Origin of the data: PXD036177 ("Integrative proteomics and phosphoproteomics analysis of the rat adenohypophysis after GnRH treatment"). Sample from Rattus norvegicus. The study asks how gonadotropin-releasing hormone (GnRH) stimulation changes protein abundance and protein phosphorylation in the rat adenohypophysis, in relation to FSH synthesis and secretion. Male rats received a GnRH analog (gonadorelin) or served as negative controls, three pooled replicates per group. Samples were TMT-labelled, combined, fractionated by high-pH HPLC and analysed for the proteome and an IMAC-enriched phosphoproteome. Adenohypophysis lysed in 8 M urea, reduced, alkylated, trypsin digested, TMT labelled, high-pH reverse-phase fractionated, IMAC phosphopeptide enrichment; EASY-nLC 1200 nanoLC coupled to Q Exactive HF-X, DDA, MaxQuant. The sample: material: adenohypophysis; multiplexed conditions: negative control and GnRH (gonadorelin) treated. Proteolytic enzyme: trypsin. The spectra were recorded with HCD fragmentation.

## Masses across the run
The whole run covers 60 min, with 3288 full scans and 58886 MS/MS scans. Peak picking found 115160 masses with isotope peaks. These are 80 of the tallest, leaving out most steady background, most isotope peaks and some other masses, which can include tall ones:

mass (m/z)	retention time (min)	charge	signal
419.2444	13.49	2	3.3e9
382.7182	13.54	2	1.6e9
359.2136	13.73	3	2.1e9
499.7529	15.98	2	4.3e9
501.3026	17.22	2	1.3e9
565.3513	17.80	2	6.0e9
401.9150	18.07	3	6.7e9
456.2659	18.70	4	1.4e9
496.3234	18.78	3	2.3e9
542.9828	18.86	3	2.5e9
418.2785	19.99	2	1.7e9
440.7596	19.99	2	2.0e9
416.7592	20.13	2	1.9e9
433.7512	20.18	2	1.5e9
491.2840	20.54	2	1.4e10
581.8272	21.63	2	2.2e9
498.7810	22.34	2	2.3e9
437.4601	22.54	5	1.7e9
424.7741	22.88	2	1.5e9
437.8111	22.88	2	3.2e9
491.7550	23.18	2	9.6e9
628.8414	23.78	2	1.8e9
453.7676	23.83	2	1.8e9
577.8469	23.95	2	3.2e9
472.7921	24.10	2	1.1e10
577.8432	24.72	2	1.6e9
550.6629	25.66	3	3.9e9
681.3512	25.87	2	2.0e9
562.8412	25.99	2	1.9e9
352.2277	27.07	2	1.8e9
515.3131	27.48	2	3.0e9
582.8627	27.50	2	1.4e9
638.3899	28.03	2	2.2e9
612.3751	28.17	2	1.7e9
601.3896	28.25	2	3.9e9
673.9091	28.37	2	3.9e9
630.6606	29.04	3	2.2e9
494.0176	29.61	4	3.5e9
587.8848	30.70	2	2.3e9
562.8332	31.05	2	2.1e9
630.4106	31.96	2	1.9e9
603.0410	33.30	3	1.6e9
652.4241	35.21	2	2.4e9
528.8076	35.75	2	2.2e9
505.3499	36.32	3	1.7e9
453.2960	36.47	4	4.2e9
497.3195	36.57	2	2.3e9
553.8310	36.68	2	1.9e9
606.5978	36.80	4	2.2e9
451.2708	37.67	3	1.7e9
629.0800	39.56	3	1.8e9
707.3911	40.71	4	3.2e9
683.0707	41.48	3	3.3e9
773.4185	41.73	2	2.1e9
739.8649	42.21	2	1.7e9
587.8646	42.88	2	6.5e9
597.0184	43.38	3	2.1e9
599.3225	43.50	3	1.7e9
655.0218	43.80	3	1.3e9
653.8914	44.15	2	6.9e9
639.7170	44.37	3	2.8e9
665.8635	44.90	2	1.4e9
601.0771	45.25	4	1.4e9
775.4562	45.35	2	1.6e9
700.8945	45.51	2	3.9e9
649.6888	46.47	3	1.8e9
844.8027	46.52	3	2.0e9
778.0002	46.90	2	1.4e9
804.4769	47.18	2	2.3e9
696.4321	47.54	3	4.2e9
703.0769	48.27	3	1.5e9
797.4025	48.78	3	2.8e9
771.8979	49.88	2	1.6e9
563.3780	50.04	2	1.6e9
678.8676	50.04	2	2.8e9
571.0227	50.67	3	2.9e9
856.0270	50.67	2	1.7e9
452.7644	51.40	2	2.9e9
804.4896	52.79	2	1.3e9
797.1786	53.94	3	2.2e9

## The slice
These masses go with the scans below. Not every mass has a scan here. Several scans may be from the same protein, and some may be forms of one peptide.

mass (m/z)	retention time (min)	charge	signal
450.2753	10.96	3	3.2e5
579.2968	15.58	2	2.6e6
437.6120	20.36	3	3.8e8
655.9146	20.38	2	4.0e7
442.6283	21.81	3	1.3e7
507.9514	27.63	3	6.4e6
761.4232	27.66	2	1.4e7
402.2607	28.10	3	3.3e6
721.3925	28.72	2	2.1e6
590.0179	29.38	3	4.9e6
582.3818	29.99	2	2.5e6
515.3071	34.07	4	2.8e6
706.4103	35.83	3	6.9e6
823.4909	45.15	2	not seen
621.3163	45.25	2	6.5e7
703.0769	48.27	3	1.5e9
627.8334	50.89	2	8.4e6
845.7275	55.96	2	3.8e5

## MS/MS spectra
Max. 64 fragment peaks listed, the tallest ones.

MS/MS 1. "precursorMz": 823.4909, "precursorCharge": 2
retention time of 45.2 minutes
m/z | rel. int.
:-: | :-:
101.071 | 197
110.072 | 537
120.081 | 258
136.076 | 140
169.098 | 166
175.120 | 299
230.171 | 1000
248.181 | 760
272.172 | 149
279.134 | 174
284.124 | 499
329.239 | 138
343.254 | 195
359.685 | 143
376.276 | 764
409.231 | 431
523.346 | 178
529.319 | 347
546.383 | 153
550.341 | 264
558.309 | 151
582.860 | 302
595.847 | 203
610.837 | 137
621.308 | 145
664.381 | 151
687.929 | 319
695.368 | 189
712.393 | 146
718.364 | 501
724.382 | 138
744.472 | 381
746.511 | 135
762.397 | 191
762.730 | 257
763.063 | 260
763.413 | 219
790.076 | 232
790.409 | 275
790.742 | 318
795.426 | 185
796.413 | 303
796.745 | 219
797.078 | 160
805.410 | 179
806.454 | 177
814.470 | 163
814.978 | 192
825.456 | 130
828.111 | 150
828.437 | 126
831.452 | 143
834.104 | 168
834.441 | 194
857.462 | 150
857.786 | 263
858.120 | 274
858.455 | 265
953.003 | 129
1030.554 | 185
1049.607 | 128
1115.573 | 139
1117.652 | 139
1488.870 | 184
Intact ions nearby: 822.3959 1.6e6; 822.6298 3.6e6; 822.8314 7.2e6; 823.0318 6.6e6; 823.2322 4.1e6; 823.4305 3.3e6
Possible peptides:
1. [TMT6plex]-LADYAHSLGLK[TMT6plex] (prob. 70%)
Ion assignments: 376.276 -> y1 | 546.383 -> y3 | 1117.652 -> y8 | 343.254 -> b1 | 529.319 -> b3 | 763.413 -> b5 | 814.978 -> p-NH3++ | 110.072 -> imm H | 136.076 -> imm Y | 230.171 -> whole tag

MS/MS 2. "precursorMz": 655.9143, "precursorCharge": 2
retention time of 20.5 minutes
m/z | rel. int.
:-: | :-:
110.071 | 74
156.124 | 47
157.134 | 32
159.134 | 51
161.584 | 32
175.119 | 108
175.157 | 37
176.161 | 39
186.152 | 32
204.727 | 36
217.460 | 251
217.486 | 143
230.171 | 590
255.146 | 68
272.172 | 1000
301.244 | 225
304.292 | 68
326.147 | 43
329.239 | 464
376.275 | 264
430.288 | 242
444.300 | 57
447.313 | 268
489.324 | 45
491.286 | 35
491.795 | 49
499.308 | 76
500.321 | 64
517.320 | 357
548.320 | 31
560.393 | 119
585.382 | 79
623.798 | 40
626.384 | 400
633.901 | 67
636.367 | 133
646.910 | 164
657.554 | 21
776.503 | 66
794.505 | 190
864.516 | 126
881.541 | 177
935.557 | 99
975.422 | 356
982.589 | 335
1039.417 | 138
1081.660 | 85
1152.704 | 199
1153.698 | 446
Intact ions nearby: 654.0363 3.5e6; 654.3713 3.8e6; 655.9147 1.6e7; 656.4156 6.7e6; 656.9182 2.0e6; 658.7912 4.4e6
Possible peptides:
1. [TMT6plex]-VTSHPLAK[TMT6plex] (prob. 99%)
Ion assignments: 376.275 -> y1 | 447.313 -> y2 | 560.393 -> y3 | 794.505 -> y5 | 881.541 -> y6 | 982.589 -> y7 | 491.795 -> y7++ | 329.239 -> b1 | 430.288 -> b2 | 517.320 -> b3 | 864.516 -> b6 | 935.557 -> b7 | 499.308 -> b3-H2O | 636.367 -> b4-H2O | 301.244 -> a1 | 489.324 -> a3 | 646.910 -> p-H2O++ | 326.147 -> int. TSH | 110.071 -> imm H | 230.171 -> whole tag

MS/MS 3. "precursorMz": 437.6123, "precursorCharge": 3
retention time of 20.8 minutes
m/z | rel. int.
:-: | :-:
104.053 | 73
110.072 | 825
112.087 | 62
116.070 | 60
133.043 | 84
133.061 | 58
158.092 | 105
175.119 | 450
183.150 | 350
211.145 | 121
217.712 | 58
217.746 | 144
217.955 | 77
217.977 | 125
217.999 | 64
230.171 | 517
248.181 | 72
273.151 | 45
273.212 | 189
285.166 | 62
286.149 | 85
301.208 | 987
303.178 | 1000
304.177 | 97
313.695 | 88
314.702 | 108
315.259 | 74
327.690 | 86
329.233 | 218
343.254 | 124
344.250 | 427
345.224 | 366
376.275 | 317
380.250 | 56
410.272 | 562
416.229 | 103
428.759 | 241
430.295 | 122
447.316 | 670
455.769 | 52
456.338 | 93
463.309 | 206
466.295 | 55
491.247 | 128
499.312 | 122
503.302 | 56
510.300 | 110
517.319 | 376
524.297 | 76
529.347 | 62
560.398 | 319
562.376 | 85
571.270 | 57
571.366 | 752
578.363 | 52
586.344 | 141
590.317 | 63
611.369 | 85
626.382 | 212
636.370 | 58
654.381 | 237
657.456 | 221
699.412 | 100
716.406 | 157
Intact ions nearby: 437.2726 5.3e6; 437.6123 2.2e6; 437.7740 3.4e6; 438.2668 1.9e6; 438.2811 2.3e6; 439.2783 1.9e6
The same neutral mass as scan 2, in a different charge state and at about the same time. Shared peaks include scan 2's b1, b2, b3, y1, y2 and y3.
Possible peptides:
1. [TMT6plex]-VTSHPLAK[TMT6plex] (prob. 99%)
Ion assignments: 376.275 -> y1 | 447.316 -> y2 | 560.398 -> y3 | 657.456 -> y4 | 329.233 -> b1 | 430.295 -> b2 | 517.319 -> b3 | 654.381 -> b4 | 327.690 -> b4++ | 499.312 -> b3-H2O | 636.370 -> b4-H2O | 626.382 -> a4 | 110.072 -> imm H | 230.171 -> whole tag

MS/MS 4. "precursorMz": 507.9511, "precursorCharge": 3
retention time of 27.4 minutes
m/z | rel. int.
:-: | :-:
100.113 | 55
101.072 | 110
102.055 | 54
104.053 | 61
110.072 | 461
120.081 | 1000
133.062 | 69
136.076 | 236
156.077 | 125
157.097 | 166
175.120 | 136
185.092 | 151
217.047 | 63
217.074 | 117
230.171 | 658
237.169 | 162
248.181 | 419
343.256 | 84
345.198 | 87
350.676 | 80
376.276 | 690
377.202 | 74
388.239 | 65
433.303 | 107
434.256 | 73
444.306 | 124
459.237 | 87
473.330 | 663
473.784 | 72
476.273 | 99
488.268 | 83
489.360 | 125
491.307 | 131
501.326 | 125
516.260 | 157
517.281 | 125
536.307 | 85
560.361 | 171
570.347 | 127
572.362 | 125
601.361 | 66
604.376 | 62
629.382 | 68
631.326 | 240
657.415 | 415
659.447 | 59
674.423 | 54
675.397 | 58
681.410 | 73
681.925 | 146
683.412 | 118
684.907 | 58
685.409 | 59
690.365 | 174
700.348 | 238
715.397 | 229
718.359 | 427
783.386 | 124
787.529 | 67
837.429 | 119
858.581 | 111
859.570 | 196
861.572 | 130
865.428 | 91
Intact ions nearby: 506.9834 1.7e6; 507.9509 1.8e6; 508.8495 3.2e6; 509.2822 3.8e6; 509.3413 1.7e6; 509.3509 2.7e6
Possible peptides:
1. [TMT6plex]-GTENSFPSPK[TMT6plex] (prob. 99%)
Ion assignments: 376.276 -> y1 | 473.330 -> y2 | 237.169 -> y2++ | 560.361 -> y3 | 657.415 -> y4 | 388.239 -> b2 | 517.281 -> b3 | 631.326 -> b4 | 718.359 -> b5 | 865.428 -> b6 | 700.348 -> b5-H2O | 690.365 -> a5 | 837.429 -> a6 | 102.055 -> imm E | 120.081 -> imm F | 230.171 -> whole tag

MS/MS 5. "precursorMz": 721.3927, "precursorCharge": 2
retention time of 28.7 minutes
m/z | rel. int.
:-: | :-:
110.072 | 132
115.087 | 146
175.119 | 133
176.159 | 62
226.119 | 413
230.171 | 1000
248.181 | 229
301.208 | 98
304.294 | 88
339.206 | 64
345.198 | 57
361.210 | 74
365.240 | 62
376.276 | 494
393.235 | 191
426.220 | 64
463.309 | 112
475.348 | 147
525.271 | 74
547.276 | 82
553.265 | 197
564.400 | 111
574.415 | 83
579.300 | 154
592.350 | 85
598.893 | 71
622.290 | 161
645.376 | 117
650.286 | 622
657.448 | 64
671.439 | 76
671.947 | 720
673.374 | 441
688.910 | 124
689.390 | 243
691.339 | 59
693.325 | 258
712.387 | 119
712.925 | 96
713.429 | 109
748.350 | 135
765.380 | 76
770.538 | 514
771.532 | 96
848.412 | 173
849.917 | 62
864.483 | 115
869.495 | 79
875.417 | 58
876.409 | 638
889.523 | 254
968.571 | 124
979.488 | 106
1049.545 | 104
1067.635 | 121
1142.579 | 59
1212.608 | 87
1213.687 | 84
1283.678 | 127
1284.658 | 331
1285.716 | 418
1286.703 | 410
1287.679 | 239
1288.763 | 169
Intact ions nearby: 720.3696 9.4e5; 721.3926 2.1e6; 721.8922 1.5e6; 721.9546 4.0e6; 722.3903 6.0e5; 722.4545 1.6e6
Possible peptides:
1. [TMT6plex]-YC[Carbamidomethyl]PSIESK[TMT6plex] (prob. 90%)
Ion assignments: 376.276 -> y1 | 463.309 -> y2 | 592.350 -> y3 | 889.523 -> y6 | 1049.545 -> y7 | 393.235 -> b1 | 553.265 -> b2 | 979.488 -> b6 | 365.240 -> a1 | 712.387 -> p-H2O++ | 230.171 -> whole tag

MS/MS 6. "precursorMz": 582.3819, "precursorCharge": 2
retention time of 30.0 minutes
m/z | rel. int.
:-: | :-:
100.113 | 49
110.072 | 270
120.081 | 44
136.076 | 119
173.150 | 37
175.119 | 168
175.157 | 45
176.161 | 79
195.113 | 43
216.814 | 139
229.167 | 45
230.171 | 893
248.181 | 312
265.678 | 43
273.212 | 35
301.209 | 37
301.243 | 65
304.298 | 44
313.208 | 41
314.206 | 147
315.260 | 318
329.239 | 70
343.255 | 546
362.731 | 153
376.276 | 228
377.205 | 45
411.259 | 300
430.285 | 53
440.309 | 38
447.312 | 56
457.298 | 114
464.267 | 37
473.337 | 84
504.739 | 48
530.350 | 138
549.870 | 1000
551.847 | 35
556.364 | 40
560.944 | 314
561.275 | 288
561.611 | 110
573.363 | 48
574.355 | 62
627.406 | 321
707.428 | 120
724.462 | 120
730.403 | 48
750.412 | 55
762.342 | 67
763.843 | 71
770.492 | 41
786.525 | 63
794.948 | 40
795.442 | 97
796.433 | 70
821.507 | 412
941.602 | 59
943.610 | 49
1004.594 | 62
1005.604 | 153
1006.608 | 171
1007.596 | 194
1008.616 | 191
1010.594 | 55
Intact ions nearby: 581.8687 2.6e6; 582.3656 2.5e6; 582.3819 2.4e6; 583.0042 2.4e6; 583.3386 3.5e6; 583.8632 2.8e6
Possible peptides:
1. [TMT6plex]-IPPPPGK[TMT6plex] (prob. 98%)
Ion assignments: 376.276 -> y1 | 530.350 -> y3 | 627.406 -> y4 | 314.206 -> y4++ | 724.462 -> y5 | 362.731 -> y5++ | 821.507 -> y6 | 411.259 -> y6++ | 343.255 -> b1 | 440.309 -> b2 | 707.428 -> y5-NH3 | 315.260 -> a1 | 230.171 -> whole tag

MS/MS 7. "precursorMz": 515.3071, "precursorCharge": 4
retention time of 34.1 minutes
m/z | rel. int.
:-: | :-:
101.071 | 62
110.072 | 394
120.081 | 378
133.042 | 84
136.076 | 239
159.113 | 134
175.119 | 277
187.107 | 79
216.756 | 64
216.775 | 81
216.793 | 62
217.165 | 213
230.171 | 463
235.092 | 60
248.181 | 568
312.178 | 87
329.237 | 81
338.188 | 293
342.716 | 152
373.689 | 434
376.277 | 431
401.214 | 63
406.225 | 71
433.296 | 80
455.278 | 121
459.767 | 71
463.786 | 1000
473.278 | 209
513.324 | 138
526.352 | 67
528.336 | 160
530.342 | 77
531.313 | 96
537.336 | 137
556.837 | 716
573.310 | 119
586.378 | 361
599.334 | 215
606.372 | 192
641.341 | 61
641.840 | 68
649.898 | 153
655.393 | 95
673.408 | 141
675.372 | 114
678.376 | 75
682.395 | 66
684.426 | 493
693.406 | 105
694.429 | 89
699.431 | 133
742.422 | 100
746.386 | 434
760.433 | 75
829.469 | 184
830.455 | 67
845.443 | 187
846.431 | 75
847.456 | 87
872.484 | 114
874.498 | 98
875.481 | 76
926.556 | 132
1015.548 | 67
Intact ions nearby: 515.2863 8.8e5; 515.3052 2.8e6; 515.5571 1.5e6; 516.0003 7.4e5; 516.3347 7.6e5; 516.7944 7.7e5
Possible peptides:
1. [TMT6plex]-VGSLSSSVSVPAK[TMT6plex]PER (prob. 99%)
Ion assignments: 175.119 -> y1 | 401.214 -> y3 | 926.556 -> y6 | 463.786 -> y6++ | 513.324 -> y7++ | 556.837 -> y8++ | 606.372 -> y9++ | 649.898 -> y10++ | 693.406 -> y11++ | 329.237 -> b1 | 586.378 -> b4 | 673.408 -> b5 | 760.433 -> b6 | 847.456 -> b7 | 455.278 -> b3-H2O | 655.393 -> b5-H2O | 742.422 -> b6-H2O | 829.469 -> b7-H2O | 1015.548 -> b9-H2O | 230.171 -> whole tag

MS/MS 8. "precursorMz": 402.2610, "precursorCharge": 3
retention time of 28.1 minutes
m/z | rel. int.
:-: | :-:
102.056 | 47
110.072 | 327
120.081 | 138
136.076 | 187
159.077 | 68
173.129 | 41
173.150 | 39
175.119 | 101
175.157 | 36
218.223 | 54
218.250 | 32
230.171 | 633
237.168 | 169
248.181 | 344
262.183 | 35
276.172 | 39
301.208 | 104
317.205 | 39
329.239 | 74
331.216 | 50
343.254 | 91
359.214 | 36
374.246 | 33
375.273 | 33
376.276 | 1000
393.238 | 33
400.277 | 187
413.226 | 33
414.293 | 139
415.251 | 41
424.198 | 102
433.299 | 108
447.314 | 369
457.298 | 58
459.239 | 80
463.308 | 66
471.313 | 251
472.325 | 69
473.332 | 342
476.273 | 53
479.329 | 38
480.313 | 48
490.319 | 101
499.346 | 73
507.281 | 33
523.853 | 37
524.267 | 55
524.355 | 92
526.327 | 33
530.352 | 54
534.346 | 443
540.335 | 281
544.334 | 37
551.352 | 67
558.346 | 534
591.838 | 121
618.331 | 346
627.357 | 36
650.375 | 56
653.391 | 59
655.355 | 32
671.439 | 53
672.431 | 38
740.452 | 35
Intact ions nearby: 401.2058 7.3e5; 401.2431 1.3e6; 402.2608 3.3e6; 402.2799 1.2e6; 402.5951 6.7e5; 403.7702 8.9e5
Possible peptides:
1. [TMT6plex]-AVASLSAK[TMT6plex] (prob. 99%)
Ion assignments: 376.276 -> y1 | 447.314 -> y2 | 534.346 -> y3 | 301.208 -> b1 | 400.277 -> b2 | 471.313 -> b3 | 558.346 -> b4 | 540.335 -> b4-H2O | 740.452 -> b6-H2O | 530.352 -> a4 | 230.171 -> whole tag

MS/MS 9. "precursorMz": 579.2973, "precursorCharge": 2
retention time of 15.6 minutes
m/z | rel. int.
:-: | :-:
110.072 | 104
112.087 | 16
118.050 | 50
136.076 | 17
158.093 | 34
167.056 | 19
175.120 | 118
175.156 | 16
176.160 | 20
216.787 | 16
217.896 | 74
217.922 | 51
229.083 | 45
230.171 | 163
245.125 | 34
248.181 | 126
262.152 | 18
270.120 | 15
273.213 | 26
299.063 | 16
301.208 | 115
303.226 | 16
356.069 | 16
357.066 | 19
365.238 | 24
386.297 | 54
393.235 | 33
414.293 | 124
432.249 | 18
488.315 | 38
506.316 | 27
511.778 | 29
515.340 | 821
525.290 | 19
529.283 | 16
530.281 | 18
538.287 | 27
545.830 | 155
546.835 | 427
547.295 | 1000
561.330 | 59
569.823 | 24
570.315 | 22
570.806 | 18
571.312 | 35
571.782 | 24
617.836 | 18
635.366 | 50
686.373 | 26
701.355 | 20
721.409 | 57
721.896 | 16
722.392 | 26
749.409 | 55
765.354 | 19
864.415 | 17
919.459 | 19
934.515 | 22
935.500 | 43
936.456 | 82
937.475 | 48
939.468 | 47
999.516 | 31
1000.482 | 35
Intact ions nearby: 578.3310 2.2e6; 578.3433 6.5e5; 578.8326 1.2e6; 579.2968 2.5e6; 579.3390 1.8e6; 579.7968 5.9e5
Possible peptides:
1. [TMT6plex]-YIENM[Oxidation]SR (prob. 90%)
Ion assignments: 175.120 -> y1 | 262.152 -> y2 | 765.354 -> y6 | 393.235 -> b1 | 506.316 -> b2 | 635.366 -> b3 | 749.409 -> b4 | 158.093 -> y1-NH3 | 245.125 -> y2-NH3 | 488.315 -> b2-H2O | 365.238 -> a1 | 721.409 -> a4 | 547.295 -> p-CH4SO++ | 112.087 -> imm R-NH3 | 136.076 -> imm Y | 230.171 -> whole tag

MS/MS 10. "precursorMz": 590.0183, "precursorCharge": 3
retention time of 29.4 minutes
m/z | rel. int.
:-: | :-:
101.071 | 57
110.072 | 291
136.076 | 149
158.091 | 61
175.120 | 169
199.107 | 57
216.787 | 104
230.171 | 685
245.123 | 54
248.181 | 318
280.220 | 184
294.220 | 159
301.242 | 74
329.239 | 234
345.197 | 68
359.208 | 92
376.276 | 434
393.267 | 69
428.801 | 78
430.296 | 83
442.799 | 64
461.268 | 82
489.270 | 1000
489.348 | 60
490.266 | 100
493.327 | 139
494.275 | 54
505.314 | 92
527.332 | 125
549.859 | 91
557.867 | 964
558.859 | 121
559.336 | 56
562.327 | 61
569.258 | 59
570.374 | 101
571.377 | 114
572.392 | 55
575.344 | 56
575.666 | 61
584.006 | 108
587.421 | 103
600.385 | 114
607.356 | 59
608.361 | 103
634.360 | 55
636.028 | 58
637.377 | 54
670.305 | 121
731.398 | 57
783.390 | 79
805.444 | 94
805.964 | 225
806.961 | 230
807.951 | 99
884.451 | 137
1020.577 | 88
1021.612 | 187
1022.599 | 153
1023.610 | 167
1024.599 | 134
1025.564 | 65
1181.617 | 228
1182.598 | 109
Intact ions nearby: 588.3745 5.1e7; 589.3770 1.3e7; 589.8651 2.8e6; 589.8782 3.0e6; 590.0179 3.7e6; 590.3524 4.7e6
Possible peptides:
1. [TMT6plex]-K[TMT6plex]PTVTLTYGSSR (prob. 99%)
Ion assignments: 175.120 -> y1 | 569.258 -> y5 | 670.305 -> y6 | 783.390 -> y7 | 884.451 -> y8 | 1181.617 -> y11 | 587.421 -> b1 | 294.220 -> b1++ | 393.267 -> b3++ | 442.799 -> b4++ | 493.327 -> b5++ | 549.859 -> b6++ | 600.385 -> b7++ | 158.091 -> y1-NH3 | 245.123 -> y2-NH3 | 584.006 -> p-H2O+++ | 136.076 -> imm Y | 230.171 -> whole tag

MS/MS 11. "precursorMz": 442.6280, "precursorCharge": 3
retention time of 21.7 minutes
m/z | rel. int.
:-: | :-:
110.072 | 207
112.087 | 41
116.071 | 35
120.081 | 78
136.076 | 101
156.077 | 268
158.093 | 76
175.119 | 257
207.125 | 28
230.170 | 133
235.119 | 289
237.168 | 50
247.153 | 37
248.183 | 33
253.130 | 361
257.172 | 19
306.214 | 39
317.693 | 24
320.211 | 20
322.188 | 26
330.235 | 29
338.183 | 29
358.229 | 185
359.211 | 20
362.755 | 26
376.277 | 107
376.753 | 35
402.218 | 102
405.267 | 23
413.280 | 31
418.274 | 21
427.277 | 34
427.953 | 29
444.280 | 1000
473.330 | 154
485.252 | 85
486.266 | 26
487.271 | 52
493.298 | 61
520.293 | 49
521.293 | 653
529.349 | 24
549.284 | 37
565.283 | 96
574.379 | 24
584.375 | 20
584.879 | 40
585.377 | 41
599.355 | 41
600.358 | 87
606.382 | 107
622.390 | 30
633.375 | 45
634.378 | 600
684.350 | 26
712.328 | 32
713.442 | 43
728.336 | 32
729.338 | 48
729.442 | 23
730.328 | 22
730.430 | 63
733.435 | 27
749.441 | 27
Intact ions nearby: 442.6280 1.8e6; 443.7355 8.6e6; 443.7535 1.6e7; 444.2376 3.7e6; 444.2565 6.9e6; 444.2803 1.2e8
Possible peptides:
1. [TMT6plex]-RGPVLTPK[TMT6plex] (prob. 45%)
Ion assignments: 376.277 -> y1 | 473.330 -> y2 | 237.168 -> y2++ | 574.379 -> y3 | 320.211 -> b4++ | 376.753 -> b5++ | 427.277 -> b6++ | 622.390 -> b4-NH3 | 418.274 -> b6-H2O++ | 112.087 -> imm R-NH3 | 230.170 -> whole tag

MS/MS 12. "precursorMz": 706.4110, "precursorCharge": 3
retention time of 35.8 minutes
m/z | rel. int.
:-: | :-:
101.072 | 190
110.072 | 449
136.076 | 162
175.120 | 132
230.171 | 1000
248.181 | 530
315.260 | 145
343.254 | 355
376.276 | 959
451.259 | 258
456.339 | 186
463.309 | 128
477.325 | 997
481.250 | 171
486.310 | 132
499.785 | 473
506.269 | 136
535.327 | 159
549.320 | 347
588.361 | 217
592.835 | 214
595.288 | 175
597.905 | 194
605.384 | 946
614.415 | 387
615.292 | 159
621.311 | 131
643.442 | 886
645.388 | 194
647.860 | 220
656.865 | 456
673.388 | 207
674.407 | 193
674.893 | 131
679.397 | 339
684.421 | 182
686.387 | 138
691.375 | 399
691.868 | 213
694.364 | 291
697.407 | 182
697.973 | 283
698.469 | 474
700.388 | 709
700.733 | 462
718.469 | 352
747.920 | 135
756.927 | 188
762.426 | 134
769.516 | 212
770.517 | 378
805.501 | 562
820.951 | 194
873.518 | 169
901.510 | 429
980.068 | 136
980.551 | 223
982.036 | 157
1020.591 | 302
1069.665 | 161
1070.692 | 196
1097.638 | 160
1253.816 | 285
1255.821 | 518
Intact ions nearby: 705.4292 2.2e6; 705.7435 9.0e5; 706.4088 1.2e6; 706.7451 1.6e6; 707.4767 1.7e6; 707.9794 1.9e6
Possible peptides:
1. [TMT6plex]-RWETVPVSQSLQTK[TMT6plex] (prob. 99%)
Ion assignments: 376.276 -> y1 | 477.325 -> y2 | 605.384 -> y3 | 718.469 -> y4 | 805.501 -> y5 | 1020.591 -> y7 | 901.510 -> b5 | 451.259 -> b5++ | 499.785 -> b6++ | 1097.638 -> b7 | 549.320 -> b7++ | 592.835 -> b8++ | 656.865 -> b9++ | 700.388 -> b10++ | 756.927 -> b11++ | 820.951 -> b12++ | 588.361 -> y3-NH3 | 980.551 -> b6-H2O | 647.860 -> b9-H2O++ | 691.375 -> b10-H2O++ | 691.868 -> b10-NH3++ | 747.920 -> b11-H2O++ | 873.518 -> a5 | 700.733 -> p-NH3+++ | 101.072 -> imm Q | 230.171 -> whole tag

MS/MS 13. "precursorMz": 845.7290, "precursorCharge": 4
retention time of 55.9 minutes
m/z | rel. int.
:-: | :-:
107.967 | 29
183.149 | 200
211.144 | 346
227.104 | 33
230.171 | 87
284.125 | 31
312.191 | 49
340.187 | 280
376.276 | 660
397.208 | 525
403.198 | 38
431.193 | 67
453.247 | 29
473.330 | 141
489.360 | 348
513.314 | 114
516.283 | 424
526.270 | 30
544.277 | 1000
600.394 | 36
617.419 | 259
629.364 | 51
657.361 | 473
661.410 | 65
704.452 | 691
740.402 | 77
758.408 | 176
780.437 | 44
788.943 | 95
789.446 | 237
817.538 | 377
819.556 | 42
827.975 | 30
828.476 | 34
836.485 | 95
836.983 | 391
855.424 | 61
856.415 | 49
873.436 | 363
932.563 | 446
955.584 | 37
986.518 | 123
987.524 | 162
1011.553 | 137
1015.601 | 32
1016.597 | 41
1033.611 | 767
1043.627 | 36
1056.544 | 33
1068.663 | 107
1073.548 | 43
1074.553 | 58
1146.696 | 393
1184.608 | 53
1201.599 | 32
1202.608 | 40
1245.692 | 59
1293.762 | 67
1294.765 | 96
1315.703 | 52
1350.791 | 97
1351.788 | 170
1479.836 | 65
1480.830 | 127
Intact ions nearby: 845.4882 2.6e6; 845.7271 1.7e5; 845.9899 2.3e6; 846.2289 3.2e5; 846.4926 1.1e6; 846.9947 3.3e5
Possible peptides:
1. [TMT6plex]-ILLSQTTGMAIPLQASSLDDISLVSTPK[TMT6plex] and a sodium ion in place of a proton (+21.982 Da), position not fixed by the fragments (prob. 40%)
Ion assignments: 376.276 -> y1 | 473.330 -> y2 | 661.410 -> y4 | 1011.553 -> y17++ | 1043.627 -> b8 | 230.171 -> whole tag

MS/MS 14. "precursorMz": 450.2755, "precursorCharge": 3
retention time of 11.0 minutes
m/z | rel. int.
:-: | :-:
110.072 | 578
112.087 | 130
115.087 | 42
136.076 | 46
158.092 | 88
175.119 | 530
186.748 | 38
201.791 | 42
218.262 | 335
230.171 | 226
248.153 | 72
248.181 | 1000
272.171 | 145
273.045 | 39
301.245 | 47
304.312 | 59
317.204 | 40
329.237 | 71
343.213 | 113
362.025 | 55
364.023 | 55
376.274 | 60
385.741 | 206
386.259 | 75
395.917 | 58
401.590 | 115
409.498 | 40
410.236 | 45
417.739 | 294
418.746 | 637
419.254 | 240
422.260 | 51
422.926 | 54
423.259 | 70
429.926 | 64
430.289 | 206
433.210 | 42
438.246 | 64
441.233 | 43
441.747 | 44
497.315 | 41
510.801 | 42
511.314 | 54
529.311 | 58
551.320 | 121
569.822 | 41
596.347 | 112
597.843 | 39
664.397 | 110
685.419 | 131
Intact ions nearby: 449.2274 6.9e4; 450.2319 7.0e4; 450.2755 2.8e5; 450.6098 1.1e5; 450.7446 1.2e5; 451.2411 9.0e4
Possible peptides: unidentified

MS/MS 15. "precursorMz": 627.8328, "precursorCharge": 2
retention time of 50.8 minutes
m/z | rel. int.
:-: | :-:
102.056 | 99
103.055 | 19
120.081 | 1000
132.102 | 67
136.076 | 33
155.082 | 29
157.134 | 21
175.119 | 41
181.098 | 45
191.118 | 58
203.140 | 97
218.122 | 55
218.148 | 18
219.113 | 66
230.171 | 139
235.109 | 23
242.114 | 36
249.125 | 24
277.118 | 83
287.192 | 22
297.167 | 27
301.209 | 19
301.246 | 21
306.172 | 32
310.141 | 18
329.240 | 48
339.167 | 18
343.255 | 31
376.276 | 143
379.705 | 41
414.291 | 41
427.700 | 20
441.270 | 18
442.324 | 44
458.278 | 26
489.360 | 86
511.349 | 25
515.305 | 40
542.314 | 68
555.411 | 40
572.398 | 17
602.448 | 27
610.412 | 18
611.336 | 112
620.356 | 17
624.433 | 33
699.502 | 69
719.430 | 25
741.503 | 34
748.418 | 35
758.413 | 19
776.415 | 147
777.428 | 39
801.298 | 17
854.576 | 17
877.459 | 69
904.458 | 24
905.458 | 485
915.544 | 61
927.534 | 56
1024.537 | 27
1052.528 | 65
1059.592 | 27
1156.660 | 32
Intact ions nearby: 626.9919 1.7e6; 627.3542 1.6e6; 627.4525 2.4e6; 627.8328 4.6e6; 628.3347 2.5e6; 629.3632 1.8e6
Possible peptides:
1. [TMT6plex]-GPGTSFEFAL (prob. 99%)
Ion assignments: 132.102 -> y1 | 203.140 -> y2 | 287.192 -> b1 | 441.270 -> b3 | 542.314 -> b4 | 776.415 -> b6 | 905.458 -> b7 | 1052.528 -> b8 | 611.336 -> b5-H2O | 748.418 -> a6 | 877.459 -> a7 | 1024.537 -> a8 | 155.082 -> int. PG | 191.118 -> int. FA-CO | 219.113 -> int. FA | 235.109 -> int. SF | 249.125 -> int. FE-CO | 277.118 -> int. FE | 102.056 -> imm E | 120.081 -> imm F | 230.171 -> whole tag

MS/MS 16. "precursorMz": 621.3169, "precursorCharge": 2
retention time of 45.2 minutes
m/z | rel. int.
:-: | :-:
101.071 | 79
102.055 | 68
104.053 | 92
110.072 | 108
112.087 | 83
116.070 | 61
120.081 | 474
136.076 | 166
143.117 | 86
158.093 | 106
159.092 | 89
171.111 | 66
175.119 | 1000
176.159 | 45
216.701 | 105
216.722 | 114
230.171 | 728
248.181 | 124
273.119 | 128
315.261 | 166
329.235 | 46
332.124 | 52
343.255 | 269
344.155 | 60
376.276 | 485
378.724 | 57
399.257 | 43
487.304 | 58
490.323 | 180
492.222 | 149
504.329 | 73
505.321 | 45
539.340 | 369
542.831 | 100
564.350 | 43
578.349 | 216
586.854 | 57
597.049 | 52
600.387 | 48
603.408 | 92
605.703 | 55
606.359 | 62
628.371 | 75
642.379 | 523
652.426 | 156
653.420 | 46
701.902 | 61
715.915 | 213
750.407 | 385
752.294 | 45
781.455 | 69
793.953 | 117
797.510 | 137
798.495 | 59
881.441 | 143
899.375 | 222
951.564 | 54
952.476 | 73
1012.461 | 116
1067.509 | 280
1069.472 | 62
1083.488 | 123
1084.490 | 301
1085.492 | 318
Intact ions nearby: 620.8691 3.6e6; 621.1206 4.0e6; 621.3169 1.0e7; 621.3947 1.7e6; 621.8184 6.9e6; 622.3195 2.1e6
Possible peptides:
1. [TMT6plex]-LFMEMADR (prob. 99%)
Ion assignments: 175.119 -> y1 | 492.222 -> y4 | 752.294 -> y6 | 899.375 -> y7 | 343.255 -> b1 | 490.323 -> b2 | 750.407 -> b4 | 881.441 -> b5 | 952.476 -> b6 | 1067.509 -> b7 | 158.093 -> y1-NH3 | 273.119 -> y2-NH3 | 344.155 -> y3-NH3 | 315.261 -> a1 | 332.124 -> int. EMA | 102.055 -> imm E | 104.053 -> imm M | 112.087 -> imm R-NH3 | 120.081 -> imm F | 230.171 -> whole tag

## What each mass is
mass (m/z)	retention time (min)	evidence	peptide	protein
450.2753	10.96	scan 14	not assigned	-
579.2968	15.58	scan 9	[TMT6plex]-YIENM[Oxidation]SR	Phf6
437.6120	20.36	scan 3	[TMT6plex]-VTSHPLAK[TMT6plex]	Park7
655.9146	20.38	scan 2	[TMT6plex]-VTSHPLAK[TMT6plex]	Park7
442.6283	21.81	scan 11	[TMT6plex]-RGPVLTPK[TMT6plex] (only a guess)	Zc3h14, if the peptide is right
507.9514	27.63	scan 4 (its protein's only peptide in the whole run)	[TMT6plex]-GTENSFPSPK[TMT6plex]	Ndel1 (rests on one peptide)
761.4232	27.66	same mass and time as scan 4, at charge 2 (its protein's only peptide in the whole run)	[TMT6plex]-GTENSFPSPK[TMT6plex]	Ndel1 (rests on one peptide)
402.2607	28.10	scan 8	[TMT6plex]-AVASLSAK[TMT6plex]	Tpr
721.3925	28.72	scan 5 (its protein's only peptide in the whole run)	[TMT6plex]-YC[Carbamidomethyl]PSIESK[TMT6plex]	Mto1 (rests on one peptide)
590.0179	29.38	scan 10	[TMT6plex]-K[TMT6plex]PTVTLTYGSSR	Zc3h14
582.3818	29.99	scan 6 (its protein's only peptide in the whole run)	[TMT6plex]-IPPPPGK[TMT6plex]	Tep1 (rests on one peptide)
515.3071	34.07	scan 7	[TMT6plex]-VGSLSSSVSVPAK[TMT6plex]PER	Zc3h14
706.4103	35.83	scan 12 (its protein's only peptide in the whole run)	[TMT6plex]-RWETVPVSQSLQTK[TMT6plex]	Vps36 (rests on one peptide)
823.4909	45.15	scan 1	[TMT6plex]-LADYAHSLGLK[TMT6plex] (uncertain)	Naga, if the peptide is right
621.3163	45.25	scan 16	[TMT6plex]-LFMEMADR	Naga
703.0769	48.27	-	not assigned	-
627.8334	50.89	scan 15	[TMT6plex]-GPGTSFEFAL	Park7
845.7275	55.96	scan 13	[TMT6plex]-ILLSQTTGMAIPLQASSLDDISLVSTPK[TMT6plex] with a sodium ion in place of a proton (+21.982 Da) (unlocalised) (only a guess)	Tpr, if the peptide is right

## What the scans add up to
- Scans 2, 3 and 15: 2 peptides of Parkinson disease protein 7 homolog (Park7, O88767). These scans cover residues 123-130 and 157-166 of its 189 residues.
- Scans 7 and 10: 2 peptides of Zinc finger CCCH domain-containing protein 14 (Zc3h14, Q7TMD5). These scans cover residues 198-209 and 325-340 of its 736 residues. Scan 11 may belong here too.